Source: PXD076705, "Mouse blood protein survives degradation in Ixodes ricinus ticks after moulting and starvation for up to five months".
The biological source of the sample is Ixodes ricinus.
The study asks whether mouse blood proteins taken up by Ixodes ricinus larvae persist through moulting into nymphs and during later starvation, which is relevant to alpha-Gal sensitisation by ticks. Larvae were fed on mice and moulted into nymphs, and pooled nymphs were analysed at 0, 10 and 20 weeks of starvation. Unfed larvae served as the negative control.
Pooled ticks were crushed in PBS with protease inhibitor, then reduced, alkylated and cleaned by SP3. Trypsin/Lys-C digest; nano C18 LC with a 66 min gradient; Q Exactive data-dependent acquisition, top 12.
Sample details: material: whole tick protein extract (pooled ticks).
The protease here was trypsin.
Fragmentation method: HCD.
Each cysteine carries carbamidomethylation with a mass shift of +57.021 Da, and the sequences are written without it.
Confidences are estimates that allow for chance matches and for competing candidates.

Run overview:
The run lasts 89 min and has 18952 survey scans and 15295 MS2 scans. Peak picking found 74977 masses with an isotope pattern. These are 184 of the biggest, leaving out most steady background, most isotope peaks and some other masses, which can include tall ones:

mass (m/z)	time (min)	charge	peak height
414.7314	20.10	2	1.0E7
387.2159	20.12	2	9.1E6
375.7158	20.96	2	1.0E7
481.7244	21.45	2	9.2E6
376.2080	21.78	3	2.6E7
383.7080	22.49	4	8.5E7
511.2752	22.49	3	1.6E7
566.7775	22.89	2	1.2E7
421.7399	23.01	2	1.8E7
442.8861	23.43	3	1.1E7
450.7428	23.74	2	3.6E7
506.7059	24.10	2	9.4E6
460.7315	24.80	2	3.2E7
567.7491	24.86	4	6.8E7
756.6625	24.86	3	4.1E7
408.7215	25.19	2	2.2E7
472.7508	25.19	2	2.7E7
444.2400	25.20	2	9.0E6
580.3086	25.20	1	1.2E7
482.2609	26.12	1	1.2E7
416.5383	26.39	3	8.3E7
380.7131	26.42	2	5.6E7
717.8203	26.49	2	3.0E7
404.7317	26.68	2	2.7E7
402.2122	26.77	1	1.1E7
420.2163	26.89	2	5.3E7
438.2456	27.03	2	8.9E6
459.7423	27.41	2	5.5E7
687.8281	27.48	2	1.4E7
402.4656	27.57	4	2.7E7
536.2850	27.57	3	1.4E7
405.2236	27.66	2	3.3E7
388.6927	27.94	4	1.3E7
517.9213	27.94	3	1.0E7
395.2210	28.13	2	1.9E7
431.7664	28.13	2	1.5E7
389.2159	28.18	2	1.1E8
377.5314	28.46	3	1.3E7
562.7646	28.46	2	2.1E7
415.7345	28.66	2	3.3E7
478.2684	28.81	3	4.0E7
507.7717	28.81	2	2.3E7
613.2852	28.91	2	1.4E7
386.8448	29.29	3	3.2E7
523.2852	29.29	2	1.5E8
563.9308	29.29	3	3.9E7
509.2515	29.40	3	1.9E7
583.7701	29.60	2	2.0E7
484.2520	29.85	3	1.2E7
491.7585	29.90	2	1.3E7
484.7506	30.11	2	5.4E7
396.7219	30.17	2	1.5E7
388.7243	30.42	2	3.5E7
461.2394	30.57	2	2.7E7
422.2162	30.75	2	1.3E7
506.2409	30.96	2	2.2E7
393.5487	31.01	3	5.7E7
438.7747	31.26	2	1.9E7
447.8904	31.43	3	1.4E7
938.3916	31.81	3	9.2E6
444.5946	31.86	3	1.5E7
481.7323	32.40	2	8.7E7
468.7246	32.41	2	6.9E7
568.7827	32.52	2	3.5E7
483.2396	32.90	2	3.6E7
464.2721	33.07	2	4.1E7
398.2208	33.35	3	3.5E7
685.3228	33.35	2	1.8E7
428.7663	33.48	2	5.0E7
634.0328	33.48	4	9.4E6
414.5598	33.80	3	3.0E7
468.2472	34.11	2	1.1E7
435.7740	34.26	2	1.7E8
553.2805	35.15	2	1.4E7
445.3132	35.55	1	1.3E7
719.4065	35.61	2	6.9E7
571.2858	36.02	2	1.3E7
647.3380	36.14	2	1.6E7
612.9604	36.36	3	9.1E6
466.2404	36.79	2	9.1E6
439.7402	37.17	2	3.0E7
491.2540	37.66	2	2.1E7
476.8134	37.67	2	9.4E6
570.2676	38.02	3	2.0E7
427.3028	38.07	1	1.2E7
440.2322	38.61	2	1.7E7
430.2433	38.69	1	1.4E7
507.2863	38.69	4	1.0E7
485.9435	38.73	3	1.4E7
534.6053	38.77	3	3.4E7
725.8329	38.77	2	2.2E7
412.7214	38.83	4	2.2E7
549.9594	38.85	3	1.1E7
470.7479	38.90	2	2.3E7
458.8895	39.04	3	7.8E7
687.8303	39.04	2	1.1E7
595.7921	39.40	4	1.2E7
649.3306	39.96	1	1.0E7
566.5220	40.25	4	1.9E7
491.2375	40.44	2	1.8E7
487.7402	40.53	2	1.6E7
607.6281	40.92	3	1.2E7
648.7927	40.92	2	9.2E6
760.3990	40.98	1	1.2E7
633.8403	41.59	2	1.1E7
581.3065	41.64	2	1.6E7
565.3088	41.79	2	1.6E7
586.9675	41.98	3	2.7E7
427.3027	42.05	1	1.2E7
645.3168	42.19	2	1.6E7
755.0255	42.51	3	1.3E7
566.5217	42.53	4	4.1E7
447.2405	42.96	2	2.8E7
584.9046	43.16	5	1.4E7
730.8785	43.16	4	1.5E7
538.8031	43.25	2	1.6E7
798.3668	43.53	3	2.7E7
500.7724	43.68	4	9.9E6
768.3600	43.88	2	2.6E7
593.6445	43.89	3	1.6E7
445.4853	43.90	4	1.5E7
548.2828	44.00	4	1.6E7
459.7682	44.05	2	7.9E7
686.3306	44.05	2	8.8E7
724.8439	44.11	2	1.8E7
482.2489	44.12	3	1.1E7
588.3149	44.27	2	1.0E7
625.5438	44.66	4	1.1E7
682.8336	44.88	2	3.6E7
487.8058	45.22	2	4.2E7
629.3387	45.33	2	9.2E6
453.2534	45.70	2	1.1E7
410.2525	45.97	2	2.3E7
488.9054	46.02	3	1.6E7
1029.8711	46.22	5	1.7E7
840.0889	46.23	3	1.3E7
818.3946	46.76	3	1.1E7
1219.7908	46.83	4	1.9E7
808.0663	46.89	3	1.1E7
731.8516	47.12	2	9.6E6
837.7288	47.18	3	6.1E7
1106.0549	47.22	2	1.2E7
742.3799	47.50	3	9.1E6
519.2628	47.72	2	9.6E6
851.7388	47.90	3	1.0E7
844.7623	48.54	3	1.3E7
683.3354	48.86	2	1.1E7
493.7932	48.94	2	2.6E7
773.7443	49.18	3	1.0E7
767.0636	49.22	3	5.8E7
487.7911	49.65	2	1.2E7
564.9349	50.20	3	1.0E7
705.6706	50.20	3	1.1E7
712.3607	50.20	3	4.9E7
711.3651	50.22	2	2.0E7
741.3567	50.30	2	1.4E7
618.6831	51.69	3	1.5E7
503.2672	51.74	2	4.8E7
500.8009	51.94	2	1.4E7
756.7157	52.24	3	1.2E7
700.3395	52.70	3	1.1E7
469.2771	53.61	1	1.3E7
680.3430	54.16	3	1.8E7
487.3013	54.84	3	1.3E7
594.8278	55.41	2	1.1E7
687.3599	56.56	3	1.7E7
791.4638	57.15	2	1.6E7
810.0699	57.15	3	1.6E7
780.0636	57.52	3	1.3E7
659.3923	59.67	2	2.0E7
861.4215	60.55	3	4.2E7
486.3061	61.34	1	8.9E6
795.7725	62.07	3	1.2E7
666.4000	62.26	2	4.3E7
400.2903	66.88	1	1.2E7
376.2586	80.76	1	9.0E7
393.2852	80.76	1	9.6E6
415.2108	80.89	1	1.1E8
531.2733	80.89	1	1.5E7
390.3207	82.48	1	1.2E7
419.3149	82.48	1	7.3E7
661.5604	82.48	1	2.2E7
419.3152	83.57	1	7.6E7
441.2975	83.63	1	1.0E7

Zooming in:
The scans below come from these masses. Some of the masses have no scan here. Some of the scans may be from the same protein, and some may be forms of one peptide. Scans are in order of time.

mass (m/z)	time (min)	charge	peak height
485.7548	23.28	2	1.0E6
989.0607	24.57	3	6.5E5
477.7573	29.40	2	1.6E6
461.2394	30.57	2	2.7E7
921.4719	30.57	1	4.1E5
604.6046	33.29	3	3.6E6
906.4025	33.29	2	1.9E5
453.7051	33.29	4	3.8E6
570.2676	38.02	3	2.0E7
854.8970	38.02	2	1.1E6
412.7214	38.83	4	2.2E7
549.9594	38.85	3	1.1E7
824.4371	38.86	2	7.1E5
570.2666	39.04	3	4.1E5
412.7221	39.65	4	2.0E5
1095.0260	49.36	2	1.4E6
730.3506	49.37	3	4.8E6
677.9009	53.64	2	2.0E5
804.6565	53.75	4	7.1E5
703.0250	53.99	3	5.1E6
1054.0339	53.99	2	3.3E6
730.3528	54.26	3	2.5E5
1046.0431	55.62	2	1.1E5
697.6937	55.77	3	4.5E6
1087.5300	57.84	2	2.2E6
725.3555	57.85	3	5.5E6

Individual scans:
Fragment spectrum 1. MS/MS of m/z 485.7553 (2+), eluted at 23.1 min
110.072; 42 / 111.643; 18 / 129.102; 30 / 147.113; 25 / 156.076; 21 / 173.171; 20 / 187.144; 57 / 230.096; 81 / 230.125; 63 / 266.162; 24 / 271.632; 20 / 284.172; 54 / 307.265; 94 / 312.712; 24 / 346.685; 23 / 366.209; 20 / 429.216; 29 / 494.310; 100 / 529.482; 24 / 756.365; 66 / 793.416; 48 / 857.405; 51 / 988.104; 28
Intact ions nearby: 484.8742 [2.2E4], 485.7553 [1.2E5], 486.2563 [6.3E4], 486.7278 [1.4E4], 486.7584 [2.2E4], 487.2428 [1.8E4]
Match: ITM[Oxidation]DPIHK
Estimated probability: 0.99
From: Putative vitellogenin-2 (V5GJN1)
Ion assignments: y1 147.113, y2 284.172, y4 494.310, y6 756.365, y7 857.405, y7++ 429.216, y1-H2O 129.102, y2-H2O 266.162, y7-CH4SO 793.416, a2 187.144, imm H 110.072

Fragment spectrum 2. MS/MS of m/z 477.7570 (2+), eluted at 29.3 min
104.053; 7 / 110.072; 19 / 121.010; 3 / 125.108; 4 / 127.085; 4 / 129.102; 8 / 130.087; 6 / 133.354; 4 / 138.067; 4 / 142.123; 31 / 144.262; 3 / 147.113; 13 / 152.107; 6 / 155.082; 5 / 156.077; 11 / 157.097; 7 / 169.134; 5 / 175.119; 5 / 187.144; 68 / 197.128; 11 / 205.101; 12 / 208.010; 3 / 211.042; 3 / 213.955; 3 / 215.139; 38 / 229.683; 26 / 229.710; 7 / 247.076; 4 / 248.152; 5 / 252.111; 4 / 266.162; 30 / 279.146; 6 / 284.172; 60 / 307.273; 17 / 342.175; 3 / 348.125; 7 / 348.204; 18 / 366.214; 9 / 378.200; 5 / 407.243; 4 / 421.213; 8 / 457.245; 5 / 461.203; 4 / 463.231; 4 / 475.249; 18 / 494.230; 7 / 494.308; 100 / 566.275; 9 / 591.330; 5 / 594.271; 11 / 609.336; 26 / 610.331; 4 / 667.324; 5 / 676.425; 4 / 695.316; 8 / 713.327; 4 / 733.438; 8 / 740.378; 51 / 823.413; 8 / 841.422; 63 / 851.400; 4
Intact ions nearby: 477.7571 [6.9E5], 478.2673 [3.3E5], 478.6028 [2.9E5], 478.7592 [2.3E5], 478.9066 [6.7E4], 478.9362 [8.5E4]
Relative to scan 1, this peptide measures about 16.00 Da lighter. Recurring here: scan 1's y1, y2 and y4. Moved by the same mass, divided by the ion's charge: scan 1's y6 to 740.378, y7 to 841.422, y7++ to 421.213.
Match: ITMDPIHK
Estimated probability: 0.99
From: Putative vitellogenin-2 (V5GJN1)
Ion assignments: y1 147.113, y2 284.172, y4 494.308, y5 609.336, y6 740.378, y7 841.422, y7++ 421.213, b2 215.139, b4 461.203, y1-H2O 129.102, y1-NH3 130.087, y2-H2O 266.162, y5-H2O 591.330, y7-H2O 823.413, b2-H2O 197.128, a2 187.144, int(MD) 247.076, int(TMD) 348.125, int(PIH) 348.204, int(DPIH) 463.231, imm M 104.053, imm H 110.072

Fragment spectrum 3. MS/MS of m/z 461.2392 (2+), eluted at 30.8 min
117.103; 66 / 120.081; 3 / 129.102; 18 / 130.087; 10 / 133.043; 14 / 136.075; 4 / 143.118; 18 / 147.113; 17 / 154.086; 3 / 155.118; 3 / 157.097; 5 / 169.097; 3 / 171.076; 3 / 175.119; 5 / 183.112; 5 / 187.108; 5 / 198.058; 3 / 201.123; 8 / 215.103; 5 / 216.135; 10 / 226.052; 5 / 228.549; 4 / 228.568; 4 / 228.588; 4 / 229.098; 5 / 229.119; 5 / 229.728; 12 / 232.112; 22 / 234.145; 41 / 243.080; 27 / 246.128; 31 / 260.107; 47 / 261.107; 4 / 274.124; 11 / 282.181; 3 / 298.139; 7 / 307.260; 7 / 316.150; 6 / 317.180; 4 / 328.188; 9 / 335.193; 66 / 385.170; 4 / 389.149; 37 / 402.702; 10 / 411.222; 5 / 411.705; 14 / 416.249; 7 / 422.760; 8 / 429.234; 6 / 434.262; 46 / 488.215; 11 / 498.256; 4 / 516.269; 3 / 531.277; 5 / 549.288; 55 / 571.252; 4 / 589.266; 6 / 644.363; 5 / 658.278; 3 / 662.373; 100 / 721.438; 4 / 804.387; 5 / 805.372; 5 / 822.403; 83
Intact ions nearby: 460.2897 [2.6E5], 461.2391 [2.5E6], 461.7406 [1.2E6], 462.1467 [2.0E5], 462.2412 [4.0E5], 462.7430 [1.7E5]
Match: VCLDVTSK
Estimated probability: 0.99
From: Putative vitellogenin-2 (V5GJN1)
Ion assignments: y1 147.113, y2 234.145, y3 335.193, y4 434.262, y5 549.288, y6 662.373, y7 822.403, y7++ 411.705, b2 260.107, b4 488.215, y1-H2O 129.102, y1-NH3 130.087, y2-H2O 216.135, y3-H2O 317.180, y4-H2O 416.249, y5-H2O 531.277, y6-H2O 644.363, y7-H2O 804.387, y7-NH3 805.372, y7-H2O++ 402.702, a2 232.112, int(VT-H2O) 183.112, int(DV-CO) 187.108, int(VT) 201.123, int(DV) 215.103, int(LD) 229.119, int(CL-CO) 246.128, int(CL) 274.124, int(DVT-H2O) 298.139, int(DVT) 316.150, int(LDV) 328.188, int(CLD) 389.149, int(LDVT) 429.234, imm C(cam) 133.043

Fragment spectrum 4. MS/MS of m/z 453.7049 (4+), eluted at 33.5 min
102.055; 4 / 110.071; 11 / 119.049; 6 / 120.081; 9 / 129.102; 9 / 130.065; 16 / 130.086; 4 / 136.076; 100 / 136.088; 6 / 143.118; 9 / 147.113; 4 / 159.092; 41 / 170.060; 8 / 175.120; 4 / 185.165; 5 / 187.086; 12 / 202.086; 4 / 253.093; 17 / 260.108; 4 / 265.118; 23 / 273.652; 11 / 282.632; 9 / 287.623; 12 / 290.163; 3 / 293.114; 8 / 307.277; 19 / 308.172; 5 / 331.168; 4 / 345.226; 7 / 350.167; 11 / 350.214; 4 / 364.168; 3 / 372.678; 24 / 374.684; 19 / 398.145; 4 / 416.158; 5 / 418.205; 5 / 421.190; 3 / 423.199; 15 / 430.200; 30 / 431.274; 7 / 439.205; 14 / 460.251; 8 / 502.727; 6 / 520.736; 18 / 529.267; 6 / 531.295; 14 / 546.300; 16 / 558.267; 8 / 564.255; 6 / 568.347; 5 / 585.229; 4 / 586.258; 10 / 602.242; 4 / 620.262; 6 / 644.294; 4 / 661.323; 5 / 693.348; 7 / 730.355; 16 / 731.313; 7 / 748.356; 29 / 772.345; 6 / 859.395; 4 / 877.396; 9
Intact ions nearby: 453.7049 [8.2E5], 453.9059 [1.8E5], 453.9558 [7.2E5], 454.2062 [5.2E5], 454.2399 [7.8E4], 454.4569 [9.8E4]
Match: GLHDYWYESDDRQK
Estimated probability: 0.99
From: Putative vitellogenin-2 (V5GJN1)
Ion assignments: y1 147.113, y3 431.274, y4 546.300, y4++ 273.652, y5 661.323, y5++ 331.168, y6 748.356, y6++ 374.684, y7 877.396, y7++ 439.205, y8++ 520.736, b3 308.172, b4 423.199, b5 586.258, b6 772.345, y1-H2O 129.102, y1-NH3 130.086, y4-NH3 529.267, y5-NH3 644.294, y6-H2O 730.355, y7-H2O 859.395, y7-H2O++ 430.200, b3-H2O 290.163, a2 143.118, a5 558.267, int(HD) 253.093, int(YE-CO) 265.118, int(YE) 293.114, int(HDY) 416.158, imm E 102.055, imm H 110.071, imm Y 136.076, imm W 159.092

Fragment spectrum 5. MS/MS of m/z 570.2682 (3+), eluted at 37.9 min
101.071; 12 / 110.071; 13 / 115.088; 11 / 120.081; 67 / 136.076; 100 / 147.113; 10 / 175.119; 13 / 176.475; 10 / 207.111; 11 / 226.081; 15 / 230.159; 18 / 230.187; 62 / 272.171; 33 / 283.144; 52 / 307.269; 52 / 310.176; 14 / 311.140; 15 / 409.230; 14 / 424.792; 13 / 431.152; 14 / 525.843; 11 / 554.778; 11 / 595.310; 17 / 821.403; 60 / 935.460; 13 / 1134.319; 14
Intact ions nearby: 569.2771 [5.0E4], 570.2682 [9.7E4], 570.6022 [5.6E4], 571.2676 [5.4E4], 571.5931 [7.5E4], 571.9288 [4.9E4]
Match: FYYATQNPEWHPR
Estimated probability: 0.99
From: Putative vitellogenin-2 (V5GJN1)
Ion assignments: y1 175.119, y2 272.171, y3 409.230, y4 595.310, y6 821.403, b2 311.140, a2 283.144, imm Q 101.071, imm H 110.071, imm F 120.081, imm Y 136.076

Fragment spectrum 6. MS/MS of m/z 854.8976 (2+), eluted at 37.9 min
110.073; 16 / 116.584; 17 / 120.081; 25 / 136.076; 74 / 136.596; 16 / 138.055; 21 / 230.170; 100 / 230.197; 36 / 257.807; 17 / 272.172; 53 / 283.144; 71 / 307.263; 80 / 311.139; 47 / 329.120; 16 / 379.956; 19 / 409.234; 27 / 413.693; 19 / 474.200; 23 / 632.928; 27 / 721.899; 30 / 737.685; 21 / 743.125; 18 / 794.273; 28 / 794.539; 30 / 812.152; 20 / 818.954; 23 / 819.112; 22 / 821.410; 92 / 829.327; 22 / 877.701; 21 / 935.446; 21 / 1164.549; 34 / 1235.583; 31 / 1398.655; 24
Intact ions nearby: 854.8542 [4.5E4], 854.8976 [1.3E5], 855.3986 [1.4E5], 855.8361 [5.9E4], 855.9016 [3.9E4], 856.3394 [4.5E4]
Same neutral mass as scan 5, at another charge and at about the same time. The peaks in common include scan 5's b2, y2, y3 and y6.
Match: FYYATQNPEWHPR
Estimated probability: 0.99
From: Putative vitellogenin-2 (V5GJN1)
Ion assignments: y2 272.172, y3 409.234, y6 821.410, y7 935.446, y9 1164.549, y10 1235.583, y11 1398.655, b2 311.139, b3 474.200, a2 283.144, imm H 110.073, imm F 120.081, imm Y 136.076

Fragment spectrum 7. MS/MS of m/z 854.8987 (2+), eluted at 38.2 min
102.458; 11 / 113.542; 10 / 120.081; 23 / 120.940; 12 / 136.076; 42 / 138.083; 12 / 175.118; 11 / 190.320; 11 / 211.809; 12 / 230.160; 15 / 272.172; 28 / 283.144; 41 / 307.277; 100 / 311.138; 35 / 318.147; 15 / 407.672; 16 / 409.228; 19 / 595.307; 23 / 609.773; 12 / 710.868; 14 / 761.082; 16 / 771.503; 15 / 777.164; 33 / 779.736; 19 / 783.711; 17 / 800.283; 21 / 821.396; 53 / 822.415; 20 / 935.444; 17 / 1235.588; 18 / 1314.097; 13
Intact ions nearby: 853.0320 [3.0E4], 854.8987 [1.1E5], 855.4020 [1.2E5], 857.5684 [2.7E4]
Same neutral mass as scan 5, in a different charge state and at about the same time. Recurring here: that scan's b2, y1, y2, y3, y4 and y6.
Match: FYYATQNPEWHPR
Estimated probability: 0.99
From: Putative vitellogenin-2 (V5GJN1)
Ion assignments: y1 175.118, y2 272.172, y3 409.228, y4 595.307, y6 821.396, y7 935.444, y10 1235.588, b2 311.138, a2 283.144, imm F 120.081, imm Y 136.076

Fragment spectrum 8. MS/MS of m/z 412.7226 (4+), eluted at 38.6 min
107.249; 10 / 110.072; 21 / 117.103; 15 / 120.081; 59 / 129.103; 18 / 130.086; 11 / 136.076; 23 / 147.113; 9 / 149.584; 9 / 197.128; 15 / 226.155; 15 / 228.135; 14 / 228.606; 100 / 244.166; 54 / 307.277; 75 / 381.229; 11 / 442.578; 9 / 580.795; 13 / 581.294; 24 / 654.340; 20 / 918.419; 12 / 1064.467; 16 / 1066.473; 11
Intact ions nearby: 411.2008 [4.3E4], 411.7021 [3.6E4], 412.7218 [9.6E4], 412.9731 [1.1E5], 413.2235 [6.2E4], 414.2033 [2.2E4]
Match: VQLFYDRTPFHPK
Estimated probability: 0.99
From: Putative vitellogenin-2 (V5GJN1)
Ion assignments: y1 147.113, y2 244.166, y3 381.229, y9++ 580.795, y10++ 654.340, b2 228.135, y1-H2O 129.103, y1-NH3 130.086, y2-H2O 226.155, imm H 110.072, imm F 120.081, imm Y 136.076

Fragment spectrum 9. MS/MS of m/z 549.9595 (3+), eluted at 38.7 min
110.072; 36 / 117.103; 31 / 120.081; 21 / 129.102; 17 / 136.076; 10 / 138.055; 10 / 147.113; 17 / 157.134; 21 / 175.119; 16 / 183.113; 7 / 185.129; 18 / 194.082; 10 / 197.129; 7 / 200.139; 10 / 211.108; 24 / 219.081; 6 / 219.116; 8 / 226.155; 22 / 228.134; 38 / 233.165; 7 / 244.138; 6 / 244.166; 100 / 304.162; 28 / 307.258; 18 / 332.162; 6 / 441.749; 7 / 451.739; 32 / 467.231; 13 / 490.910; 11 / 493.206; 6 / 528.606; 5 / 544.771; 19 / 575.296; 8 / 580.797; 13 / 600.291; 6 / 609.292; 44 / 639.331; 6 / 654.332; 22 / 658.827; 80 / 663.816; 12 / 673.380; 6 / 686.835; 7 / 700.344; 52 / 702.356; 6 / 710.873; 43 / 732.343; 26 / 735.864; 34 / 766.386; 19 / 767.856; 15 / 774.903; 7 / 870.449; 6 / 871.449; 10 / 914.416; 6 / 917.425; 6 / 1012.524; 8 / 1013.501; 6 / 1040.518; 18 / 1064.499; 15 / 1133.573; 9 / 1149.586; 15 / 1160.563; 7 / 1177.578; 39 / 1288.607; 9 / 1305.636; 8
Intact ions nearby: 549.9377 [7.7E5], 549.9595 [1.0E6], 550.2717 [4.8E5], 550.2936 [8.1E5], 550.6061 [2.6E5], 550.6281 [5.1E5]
The same neutral mass as scan 8, in a different charge state and at about the same time. Recurring here: that scan's b2, y1, y2, y9++ and y10++.
Match: VQLFYDRTPFHPK
Estimated probability: 0.99
From: Putative vitellogenin-2 (V5GJN1)
Ion assignments: y1 147.113, y2 244.166, y7++ 441.749, y9++ 580.797, y10++ 654.332, y11++ 710.873, y12++ 774.903, b2 228.134, y1-H2O 129.102, y2-H2O 226.155, y11-NH3++ 702.356, b2-NH3 211.108, a2 200.139, imm H 110.072, imm F 120.081, imm Y 136.076

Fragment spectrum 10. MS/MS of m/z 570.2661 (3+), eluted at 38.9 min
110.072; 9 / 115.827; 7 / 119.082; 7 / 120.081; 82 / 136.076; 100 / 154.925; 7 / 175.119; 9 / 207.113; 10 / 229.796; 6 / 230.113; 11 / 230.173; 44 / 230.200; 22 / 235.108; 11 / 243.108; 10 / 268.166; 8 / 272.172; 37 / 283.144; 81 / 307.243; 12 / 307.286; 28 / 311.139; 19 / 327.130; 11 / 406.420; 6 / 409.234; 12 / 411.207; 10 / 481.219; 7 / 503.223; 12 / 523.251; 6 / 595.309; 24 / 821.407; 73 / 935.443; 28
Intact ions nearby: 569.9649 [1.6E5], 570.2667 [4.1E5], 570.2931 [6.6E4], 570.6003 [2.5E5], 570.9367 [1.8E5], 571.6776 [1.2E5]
The same neutral mass as scan 6, at another charge. Shared peaks include that scan's b2, y2, y3, y6 and y7.
Match: FYYATQNPEWHPR
Estimated probability: 0.99
From: Putative vitellogenin-2 (V5GJN1)
Ion assignments: y1 175.119, y2 272.172, y3 409.234, y4 595.309, y6 821.407, y6++ 411.207, y7 935.443, b2 311.139, y8-H2O++ 523.251, a2 283.144, int(YA-CO) 207.113, int(TQ) 230.113, int(YA) 235.108, int(QN) 243.108, imm H 110.072, imm F 120.081, imm Y 136.076

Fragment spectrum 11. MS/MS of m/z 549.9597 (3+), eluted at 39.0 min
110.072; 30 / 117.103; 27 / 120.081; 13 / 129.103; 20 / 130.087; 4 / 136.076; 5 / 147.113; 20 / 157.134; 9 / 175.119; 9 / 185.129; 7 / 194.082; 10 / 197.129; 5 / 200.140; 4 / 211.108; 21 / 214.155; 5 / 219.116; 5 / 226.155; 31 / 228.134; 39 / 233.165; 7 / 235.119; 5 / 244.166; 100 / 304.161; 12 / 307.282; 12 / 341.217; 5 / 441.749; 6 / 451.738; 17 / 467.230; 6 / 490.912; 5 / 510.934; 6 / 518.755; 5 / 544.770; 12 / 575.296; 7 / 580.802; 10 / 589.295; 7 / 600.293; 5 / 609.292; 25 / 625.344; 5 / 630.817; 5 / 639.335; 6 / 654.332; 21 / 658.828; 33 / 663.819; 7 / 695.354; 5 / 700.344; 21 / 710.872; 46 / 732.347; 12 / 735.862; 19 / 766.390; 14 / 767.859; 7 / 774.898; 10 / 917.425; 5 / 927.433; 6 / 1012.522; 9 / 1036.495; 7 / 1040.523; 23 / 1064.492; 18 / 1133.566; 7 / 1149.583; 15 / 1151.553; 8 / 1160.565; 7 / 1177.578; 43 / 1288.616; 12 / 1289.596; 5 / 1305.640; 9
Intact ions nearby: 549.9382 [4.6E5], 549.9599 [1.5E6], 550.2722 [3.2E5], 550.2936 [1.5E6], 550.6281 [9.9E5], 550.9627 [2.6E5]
The same precursor as scan 9 and at about the same time. Recurring here: scan 9's b2, y1, y2, y7++, y9++, y10++, y11++ and y12++.
Match: VQLFYDRTPFHPK
Estimated probability: 0.99
From: Putative vitellogenin-2 (V5GJN1)
Ion assignments: y1 147.113, y2 244.166, y5 625.344, y7++ 441.749, y9++ 580.802, y10++ 654.332, y11++ 710.872, y12++ 774.898, b2 228.134, b3 341.217, y1-H2O 129.103, y1-NH3 130.087, y2-H2O 226.155, b2-NH3 211.108, a2 200.140, imm H 110.072, imm F 120.081, imm Y 136.076

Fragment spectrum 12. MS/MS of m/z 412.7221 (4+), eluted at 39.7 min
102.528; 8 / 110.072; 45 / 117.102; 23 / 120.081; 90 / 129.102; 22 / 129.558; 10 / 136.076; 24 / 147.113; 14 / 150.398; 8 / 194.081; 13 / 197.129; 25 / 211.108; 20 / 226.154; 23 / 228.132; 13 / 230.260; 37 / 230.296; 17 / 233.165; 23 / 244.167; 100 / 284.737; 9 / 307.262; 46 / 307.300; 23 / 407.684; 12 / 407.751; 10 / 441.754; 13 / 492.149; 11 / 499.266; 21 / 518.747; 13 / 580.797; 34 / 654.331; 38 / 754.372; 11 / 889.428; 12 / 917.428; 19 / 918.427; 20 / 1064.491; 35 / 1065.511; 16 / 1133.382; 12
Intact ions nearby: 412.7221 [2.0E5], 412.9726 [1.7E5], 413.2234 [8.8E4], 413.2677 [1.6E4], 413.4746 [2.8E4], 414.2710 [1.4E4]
The same precursor as scan 8. The peaks in common include that scan's b2, y1, y2, y9++ and y10++.
Match: VQLFYDRTPFHPK
Estimated probability: 0.99
From: Putative vitellogenin-2 (V5GJN1)
Ion assignments: y1 147.113, y2 244.167, y7++ 441.754, y8++ 499.266, y9++ 580.797, y10++ 654.331, b2 228.132, y1-H2O 129.102, y2-H2O 226.154, b2-NH3 211.108, imm H 110.072, imm F 120.081, imm Y 136.076

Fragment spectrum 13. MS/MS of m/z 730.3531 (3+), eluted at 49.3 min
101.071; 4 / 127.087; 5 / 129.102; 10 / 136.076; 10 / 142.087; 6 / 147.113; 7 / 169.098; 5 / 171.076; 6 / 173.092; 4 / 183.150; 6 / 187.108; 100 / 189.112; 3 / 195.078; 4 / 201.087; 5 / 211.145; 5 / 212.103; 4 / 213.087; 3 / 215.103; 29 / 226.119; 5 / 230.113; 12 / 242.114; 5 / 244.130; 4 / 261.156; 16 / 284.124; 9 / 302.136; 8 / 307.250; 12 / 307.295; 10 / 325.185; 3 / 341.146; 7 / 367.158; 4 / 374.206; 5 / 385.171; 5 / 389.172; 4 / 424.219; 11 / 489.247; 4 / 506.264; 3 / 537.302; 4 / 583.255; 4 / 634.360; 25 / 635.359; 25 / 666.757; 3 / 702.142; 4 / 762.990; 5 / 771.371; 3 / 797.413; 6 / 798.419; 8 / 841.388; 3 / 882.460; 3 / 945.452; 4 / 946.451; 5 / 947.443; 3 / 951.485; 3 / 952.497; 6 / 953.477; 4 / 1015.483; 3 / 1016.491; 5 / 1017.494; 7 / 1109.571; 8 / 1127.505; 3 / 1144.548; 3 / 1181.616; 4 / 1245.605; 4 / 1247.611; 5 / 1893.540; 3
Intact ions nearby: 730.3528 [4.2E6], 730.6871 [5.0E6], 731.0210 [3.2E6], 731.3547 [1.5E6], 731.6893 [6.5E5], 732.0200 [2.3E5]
Match: DVSTAETQLTQAM[Oxidation]YPLYNK
Estimated probability: 0.99
From: Putative vitellogenin-2 (V5GJN1)
Ion assignments: y1 147.113, y2 261.156, y3 424.219, y4 537.302, y5 634.360, y6 797.413, y8 1015.483, b2 215.103, b3 302.136, b9 945.452, b12 1245.605, y1-H2O 129.102, y2-NH3 244.130, b3-H2O 284.124, b4-H2O 385.171, a2 187.108, int(TA) 173.092, int(PL-CO) 183.150, int(AE) 201.087, int(PL) 211.145, int(TQ-H2O) 212.103, int(TQ) 230.113, int(YPL) 374.206, imm Q 101.071, imm Y 136.076

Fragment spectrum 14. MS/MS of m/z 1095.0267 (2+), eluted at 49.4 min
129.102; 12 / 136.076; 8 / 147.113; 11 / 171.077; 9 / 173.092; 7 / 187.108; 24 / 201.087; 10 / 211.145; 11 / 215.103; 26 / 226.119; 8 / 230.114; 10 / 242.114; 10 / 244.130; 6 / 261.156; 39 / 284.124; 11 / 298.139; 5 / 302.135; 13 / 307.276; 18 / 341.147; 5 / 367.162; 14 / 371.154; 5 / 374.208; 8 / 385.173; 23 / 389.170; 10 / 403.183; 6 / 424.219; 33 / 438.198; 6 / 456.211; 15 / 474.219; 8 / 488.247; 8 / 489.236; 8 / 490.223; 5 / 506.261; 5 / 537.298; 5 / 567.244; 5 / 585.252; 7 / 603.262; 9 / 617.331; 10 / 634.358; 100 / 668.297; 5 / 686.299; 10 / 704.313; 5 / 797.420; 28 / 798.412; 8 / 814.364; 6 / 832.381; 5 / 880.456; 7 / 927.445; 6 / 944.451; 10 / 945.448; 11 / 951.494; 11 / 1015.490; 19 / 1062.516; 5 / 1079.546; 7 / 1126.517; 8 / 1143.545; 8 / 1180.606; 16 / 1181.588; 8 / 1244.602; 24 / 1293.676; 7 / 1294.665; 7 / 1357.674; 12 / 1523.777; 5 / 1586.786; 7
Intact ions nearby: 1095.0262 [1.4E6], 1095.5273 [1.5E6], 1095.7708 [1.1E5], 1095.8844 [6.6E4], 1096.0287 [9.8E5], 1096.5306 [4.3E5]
The same neutral mass as scan 13, in a different charge state and at about the same time. The peaks in common include that scan's b9, y1, y2, y3, y4, y5, y6 and y8.
Match: DVSTAETQLTQAM[Oxidation]YPLYNK
Estimated probability: 0.99
From: Putative vitellogenin-2 (V5GJN1)
Ion assignments: y1 147.113, y2 261.156, y3 424.219, y4 537.298, y5 634.358, y6 797.420, y7 944.451, y8 1015.490, y9 1143.545, y10 1244.602, y11 1357.674, y13 1586.786, b2 215.103, b3 302.135, b4 403.183, b5 474.219, b6 603.262, b7 704.313, b9 945.448, y1-H2O 129.102, y2-NH3 244.130, y5-NH3 617.331, y7-CH4SO 880.456, y8-CH4SO 951.494, y9-CH4SO 1079.546, y9-NH3 1126.517, y10-CH4SO 1180.606, y11-CH4SO 1293.676, b3-H2O 284.124, b4-H2O 385.173, b5-H2O 456.211, b6-H2O 585.252, b7-H2O 686.299, b8-H2O 814.364, b9-H2O 927.445, a2 187.108, int(TA) 173.092, int(AE) 201.087, int(PL) 211.145, int(TQ) 230.114, int(YPL) 374.208, int(STAE) 389.170, int(PLYN) 488.247, imm Y 136.076

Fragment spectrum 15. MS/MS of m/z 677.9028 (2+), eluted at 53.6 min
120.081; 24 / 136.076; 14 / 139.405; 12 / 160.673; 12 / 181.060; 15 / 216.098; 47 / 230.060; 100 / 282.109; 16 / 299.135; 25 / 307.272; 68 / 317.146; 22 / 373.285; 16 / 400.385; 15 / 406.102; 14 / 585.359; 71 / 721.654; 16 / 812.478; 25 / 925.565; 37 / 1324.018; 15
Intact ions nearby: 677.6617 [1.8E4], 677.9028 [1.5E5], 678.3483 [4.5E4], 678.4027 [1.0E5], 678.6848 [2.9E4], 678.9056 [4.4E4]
Match: SQTIINLPIDLK
Estimated probability: 0.90
From: Putative vitellogenin-2 (V5GJN1)
Ion assignments: y5 585.359, y7 812.478, y8 925.565, b2 216.098, b3 317.146, b3-H2O 299.135

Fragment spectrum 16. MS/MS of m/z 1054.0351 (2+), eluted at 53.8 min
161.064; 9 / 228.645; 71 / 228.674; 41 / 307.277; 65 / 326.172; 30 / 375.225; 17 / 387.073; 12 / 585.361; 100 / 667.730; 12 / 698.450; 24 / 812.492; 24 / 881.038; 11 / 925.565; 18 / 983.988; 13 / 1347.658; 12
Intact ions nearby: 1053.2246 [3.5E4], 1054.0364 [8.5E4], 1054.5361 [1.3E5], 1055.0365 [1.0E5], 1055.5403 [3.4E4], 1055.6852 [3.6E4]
Compared with scan 15, the neutral mass is about 752.26 Da heavier. Recurring here: that scan's y5, y7 and y8.
Match: TSM[Oxidation]GTGSDSQTIINLPIDLK
Estimated probability: 0.90
From: Putative vitellogenin-2 (V5GJN1)
Ion assignments: y3 375.225, y5 585.361, y6 698.450, y7 812.492, y8 925.565, int(PID) 326.172

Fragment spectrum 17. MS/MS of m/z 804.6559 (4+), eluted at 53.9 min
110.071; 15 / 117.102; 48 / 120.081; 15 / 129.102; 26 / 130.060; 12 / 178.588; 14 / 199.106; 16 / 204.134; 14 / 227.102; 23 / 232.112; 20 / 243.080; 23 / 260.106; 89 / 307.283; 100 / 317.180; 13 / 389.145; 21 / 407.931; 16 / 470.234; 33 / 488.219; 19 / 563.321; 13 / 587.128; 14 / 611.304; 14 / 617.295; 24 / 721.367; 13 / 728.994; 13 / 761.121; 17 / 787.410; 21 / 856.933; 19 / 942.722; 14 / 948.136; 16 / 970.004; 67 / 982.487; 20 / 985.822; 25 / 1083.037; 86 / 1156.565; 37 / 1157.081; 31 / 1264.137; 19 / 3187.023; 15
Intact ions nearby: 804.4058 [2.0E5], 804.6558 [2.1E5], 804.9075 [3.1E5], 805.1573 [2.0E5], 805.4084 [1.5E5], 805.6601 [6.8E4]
Match: VCLDVTSKFPEPEWERLNNLAVFHEGK as its M+1 isotope
Estimated probability: 0.90
From: Putative vitellogenin-2 (V5GJN1)
Ion assignments: y2 204.134, y4 470.234, y5 617.295, y7 787.410, y14++ 856.933, y16++ 970.004, y18++ 1083.037, y19++ 1156.565, y21++ 1264.137, y24+++ 948.136, y25+++ 985.822, b2 260.106, b4 488.219, y1-H2O 129.102, a2 232.112, int(PE-CO) 199.106, int(PE) 227.102, int(TSK) 317.180, int(CLD) 389.145, imm H 110.071, imm F 120.081

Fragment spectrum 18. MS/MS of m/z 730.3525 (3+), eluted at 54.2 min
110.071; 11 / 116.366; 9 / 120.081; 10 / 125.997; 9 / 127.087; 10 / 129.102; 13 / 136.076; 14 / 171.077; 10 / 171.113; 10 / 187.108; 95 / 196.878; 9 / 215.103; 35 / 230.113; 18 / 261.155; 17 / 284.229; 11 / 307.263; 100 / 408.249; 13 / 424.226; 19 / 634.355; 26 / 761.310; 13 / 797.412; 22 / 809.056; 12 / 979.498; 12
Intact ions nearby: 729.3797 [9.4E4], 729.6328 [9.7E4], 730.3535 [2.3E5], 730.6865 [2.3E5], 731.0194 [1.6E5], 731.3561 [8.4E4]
Same precursor as scan 13, but 5 min later. Shared peaks include that scan's b2, y2, y3, y5 and y6.
Match: DVSTAETQLTQAM[Oxidation]YPLYNK
Estimated probability: 0.90
From: Putative vitellogenin-2 (V5GJN1)
Ion assignments: y2 261.155, y3 424.226, y5 634.355, y6 797.412, b2 215.103, y1-H2O 129.102, a2 187.108, int(TQ) 230.113, imm Y 136.076

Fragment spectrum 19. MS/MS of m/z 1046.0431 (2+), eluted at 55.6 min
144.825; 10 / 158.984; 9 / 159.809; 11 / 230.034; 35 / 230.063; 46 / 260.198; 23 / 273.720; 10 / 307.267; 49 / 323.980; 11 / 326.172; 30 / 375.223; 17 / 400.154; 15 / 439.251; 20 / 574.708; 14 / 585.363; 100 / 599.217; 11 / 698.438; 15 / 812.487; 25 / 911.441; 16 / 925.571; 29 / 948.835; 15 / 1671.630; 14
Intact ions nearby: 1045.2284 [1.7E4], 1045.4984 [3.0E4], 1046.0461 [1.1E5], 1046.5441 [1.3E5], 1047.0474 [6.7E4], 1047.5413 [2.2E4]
Compared with scan 16, this peptide measures about 15.98 Da lighter. Recurring here: that scan's y3, y5, y6, y7 and y8.
Match: TSMGTGSDSQTIINLPIDLK
Estimated probability: 0.90
From: Putative vitellogenin-2 (V5GJN1)
Ion assignments: y2 260.198, y3 375.223, y5 585.363, y6 698.438, y7 812.487, y8 925.571, int(PID) 326.172

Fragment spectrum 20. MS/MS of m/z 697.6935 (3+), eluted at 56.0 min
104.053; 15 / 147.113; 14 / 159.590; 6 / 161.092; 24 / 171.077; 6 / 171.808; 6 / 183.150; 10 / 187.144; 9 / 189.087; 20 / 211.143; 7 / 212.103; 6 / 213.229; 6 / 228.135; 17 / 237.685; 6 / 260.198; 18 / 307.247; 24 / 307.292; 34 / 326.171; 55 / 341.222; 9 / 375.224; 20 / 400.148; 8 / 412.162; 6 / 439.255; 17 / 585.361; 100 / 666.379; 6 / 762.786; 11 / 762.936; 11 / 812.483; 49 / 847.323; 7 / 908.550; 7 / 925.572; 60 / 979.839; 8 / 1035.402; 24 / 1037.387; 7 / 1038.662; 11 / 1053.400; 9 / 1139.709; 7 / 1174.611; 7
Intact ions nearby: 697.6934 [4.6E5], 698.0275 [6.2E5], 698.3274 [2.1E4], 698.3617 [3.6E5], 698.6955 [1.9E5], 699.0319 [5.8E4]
Same neutral mass as scan 19, at another charge and at about the same time. Shared peaks include that scan's y2, y3, y5, y7 and y8.
Match: TSMGTGSDSQTIINLPIDLK
Estimated probability: 0.90
From: Putative vitellogenin-2 (V5GJN1)
Ion assignments: y1 147.113, y2 260.198, y3 375.224, y5 585.361, y7 812.483, y8 925.572, y9 1038.662, y10 1139.709, b2 189.087, y8-NH3 908.550, b2-H2O 171.077, b11-H2O 1035.402, a2 161.092, int(LP-CO) 183.150, int(LP) 211.143, int(IN) 228.135, int(PID) 326.171, int(IIN) 341.222, int(LPID) 439.255, imm M 104.053

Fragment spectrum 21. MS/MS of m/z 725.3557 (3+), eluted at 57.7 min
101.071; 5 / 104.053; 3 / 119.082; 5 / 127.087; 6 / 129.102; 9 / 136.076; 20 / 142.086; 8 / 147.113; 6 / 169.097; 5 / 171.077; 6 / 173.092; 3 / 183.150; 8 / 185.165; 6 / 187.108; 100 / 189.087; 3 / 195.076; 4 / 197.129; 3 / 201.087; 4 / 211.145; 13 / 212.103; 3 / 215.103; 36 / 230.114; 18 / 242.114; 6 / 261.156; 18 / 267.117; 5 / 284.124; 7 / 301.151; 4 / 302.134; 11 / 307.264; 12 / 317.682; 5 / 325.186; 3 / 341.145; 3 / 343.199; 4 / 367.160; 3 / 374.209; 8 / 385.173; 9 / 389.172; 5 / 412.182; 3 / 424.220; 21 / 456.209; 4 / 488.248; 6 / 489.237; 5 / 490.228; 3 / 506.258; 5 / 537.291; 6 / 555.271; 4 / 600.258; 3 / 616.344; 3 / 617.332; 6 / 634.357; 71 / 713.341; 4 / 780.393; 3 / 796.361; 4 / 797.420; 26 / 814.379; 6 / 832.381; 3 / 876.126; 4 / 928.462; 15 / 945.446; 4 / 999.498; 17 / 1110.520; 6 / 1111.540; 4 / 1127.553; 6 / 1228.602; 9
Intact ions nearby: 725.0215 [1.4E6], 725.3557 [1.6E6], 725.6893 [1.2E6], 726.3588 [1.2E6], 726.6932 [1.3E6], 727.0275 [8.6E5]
Match: DVSTAETQLTQAMYPLYNK as its M+1 isotope
Estimated probability: 0.99
From: Putative vitellogenin-2 (V5GJN1)
Ion assignments: y1 147.113, y2 261.156, y3 424.220, y5 634.357, y5++ 317.682, y6 797.420, y7 928.462, y8 999.498, y9 1127.553, y10 1228.602, b2 215.103, b3 302.134, b9 945.446, y1-H2O 129.102, y5-NH3 617.332, y6-NH3 780.393, y9-NH3 1110.520, b3-H2O 284.124, b4-H2O 385.173, b5-H2O 456.209, a2 187.108, int(ST-H2O) 171.077, int(TA) 173.092, int(PL-CO) 183.150, int(ST) 189.087, int(AE) 201.087, int(PL) 211.145, int(TQ-H2O) 212.103, int(TQ) 230.114, int(TQA) 301.151, int(TQL-H2O) 325.186, int(TQL) 343.199, int(YPL) 374.209, int(PLYN) 488.248, imm Q 101.071, imm M 104.053, imm Y 136.076

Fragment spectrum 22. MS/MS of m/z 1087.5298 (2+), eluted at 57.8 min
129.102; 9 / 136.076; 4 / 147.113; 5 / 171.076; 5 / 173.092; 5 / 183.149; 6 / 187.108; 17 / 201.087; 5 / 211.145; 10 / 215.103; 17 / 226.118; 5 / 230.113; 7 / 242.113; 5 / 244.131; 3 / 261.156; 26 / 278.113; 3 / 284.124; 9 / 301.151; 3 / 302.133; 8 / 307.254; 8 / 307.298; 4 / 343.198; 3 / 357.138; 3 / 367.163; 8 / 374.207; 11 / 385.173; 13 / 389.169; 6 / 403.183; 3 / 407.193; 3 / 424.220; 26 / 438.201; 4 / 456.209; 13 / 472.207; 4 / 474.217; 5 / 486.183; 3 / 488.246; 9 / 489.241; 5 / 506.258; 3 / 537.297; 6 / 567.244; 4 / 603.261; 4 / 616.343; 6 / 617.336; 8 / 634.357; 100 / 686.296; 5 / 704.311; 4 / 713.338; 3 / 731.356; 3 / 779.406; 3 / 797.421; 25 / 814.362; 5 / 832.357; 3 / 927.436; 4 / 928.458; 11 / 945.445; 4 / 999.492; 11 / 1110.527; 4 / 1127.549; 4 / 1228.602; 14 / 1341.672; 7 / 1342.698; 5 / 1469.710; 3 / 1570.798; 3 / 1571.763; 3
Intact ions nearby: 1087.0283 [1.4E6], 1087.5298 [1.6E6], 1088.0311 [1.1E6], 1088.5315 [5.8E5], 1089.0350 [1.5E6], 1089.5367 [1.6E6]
Match: DVSTAETQLTQAMYPLYNK as its M+1 isotope
Estimated probability: 0.99
From: Putative vitellogenin-2 (V5GJN1)
Ion assignments: y1 147.113, y2 261.156, y3 424.220, y4 537.297, y5 634.357, y6 797.421, y7 928.458, y8 999.492, y9 1127.549, y10 1228.602, y11 1341.672, y13 1570.798, b2 215.103, b3 302.133, b4 403.183, b5 474.217, b6 603.261, b7 704.311, b8 832.357, b9 945.445, y1-H2O 129.102, y2-NH3 244.131, y3-NH3 407.193, y5-NH3 617.336, y9-NH3 1110.527, b3-H2O 284.124, b4-H2O 385.173, b5-H2O 456.209, b7-H2O 686.296, b8-H2O 814.362, b9-H2O 927.436, a2 187.108, int(TA) 173.092, int(PL-CO) 183.149, int(AE) 201.087, int(PL) 211.145, int(TQ) 230.113, int(YN) 278.113, int(TQA) 301.151, int(TQL) 343.198, int(YPL) 374.207, int(STAE) 389.169, int(PLYN) 488.246, imm Y 136.076

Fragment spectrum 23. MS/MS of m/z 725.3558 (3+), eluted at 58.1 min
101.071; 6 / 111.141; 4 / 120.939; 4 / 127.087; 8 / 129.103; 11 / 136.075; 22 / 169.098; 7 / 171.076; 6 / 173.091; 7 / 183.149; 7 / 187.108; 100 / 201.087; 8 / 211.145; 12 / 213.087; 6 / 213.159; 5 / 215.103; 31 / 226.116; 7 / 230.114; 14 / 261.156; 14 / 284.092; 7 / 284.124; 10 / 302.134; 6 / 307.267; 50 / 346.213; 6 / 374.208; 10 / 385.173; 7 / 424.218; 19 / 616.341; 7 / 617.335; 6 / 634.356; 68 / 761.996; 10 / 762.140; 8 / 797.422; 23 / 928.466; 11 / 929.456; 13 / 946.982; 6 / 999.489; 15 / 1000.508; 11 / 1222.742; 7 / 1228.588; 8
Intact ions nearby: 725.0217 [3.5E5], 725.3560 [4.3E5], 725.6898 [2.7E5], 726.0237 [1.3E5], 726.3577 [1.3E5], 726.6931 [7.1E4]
Match: DVSTAETQLTQAMYPLYNK as its M+1 isotope
Estimated probability: 0.99
From: Putative vitellogenin-2 (V5GJN1)
Ion assignments: y2 261.156, y3 424.218, y5 634.356, y6 797.422, y7 928.466, y8 999.489, y10 1228.588, b2 215.103, b3 302.134, y1-H2O 129.103, y5-NH3 617.335, b3-H2O 284.124, b4-H2O 385.173, a2 187.108, int(TA) 173.091, int(PL-CO) 183.149, int(AE) 201.087, int(PL) 211.145, int(TQ) 230.114, int(YPL) 374.208, imm Q 101.071, imm Y 136.075

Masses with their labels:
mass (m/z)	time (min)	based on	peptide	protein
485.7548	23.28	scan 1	ITM[Oxidation]DPIHK	Putative vitellogenin-2 (V5GJN1)
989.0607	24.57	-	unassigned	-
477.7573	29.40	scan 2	ITMDPIHK	Putative vitellogenin-2 (V5GJN1)
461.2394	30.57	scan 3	VCLDVTSK	Putative vitellogenin-2 (V5GJN1)
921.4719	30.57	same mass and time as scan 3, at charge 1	VCLDVTSK	Putative vitellogenin-2 (V5GJN1)
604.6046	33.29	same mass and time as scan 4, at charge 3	GLHDYWYESDDRQK	Putative vitellogenin-2 (V5GJN1)
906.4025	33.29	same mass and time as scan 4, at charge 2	GLHDYWYESDDRQK	Putative vitellogenin-2 (V5GJN1)
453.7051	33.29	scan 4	GLHDYWYESDDRQK	Putative vitellogenin-2 (V5GJN1)
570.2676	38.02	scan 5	FYYATQNPEWHPR	Putative vitellogenin-2 (V5GJN1)
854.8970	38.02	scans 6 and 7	FYYATQNPEWHPR	Putative vitellogenin-2 (V5GJN1)
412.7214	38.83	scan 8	VQLFYDRTPFHPK	Putative vitellogenin-2 (V5GJN1)
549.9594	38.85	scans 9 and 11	VQLFYDRTPFHPK	Putative vitellogenin-2 (V5GJN1)
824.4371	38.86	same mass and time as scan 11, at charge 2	VQLFYDRTPFHPK	Putative vitellogenin-2 (V5GJN1)
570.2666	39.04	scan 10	FYYATQNPEWHPR	Putative vitellogenin-2 (V5GJN1)
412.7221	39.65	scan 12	VQLFYDRTPFHPK	Putative vitellogenin-2 (V5GJN1)
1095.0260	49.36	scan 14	DVSTAETQLTQAM[Oxidation]YPLYNK	Putative vitellogenin-2 (V5GJN1)
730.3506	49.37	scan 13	DVSTAETQLTQAM[Oxidation]YPLYNK	Putative vitellogenin-2 (V5GJN1)
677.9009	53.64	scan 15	SQTIINLPIDLK	Putative vitellogenin-2 (V5GJN1)
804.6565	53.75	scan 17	VCLDVTSKFPEPEWERLNNLAVFHEGK as its M+1 isotope	Putative vitellogenin-2 (V5GJN1)
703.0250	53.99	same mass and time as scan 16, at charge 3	TSM[Oxidation]GTGSDSQTIINLPIDLK	Putative vitellogenin-2 (V5GJN1)
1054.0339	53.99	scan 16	TSM[Oxidation]GTGSDSQTIINLPIDLK	Putative vitellogenin-2 (V5GJN1)
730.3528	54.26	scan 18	DVSTAETQLTQAM[Oxidation]YPLYNK	Putative vitellogenin-2 (V5GJN1)
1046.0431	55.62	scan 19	TSMGTGSDSQTIINLPIDLK	Putative vitellogenin-2 (V5GJN1)
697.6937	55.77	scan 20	TSMGTGSDSQTIINLPIDLK	Putative vitellogenin-2 (V5GJN1)
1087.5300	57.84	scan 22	DVSTAETQLTQAMYPLYNK as its M+1 isotope	Putative vitellogenin-2 (V5GJN1)
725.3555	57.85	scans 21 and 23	DVSTAETQLTQAMYPLYNK as its M+1 isotope	Putative vitellogenin-2 (V5GJN1)

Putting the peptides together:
- Scans 1, 2, 3, 4, 5, 6, 7, 8, 9, 10, 11, 12, 13, 14, 15, 16, 17, 18, 19, 20, 21, 22 and 23: 9 peptides of Putative vitellogenin-2 (V5GJN1). These scans cover residues 894-921, 954-972, 1005-1031, 1116-1128 and 1135-1161 of its 1537 residues.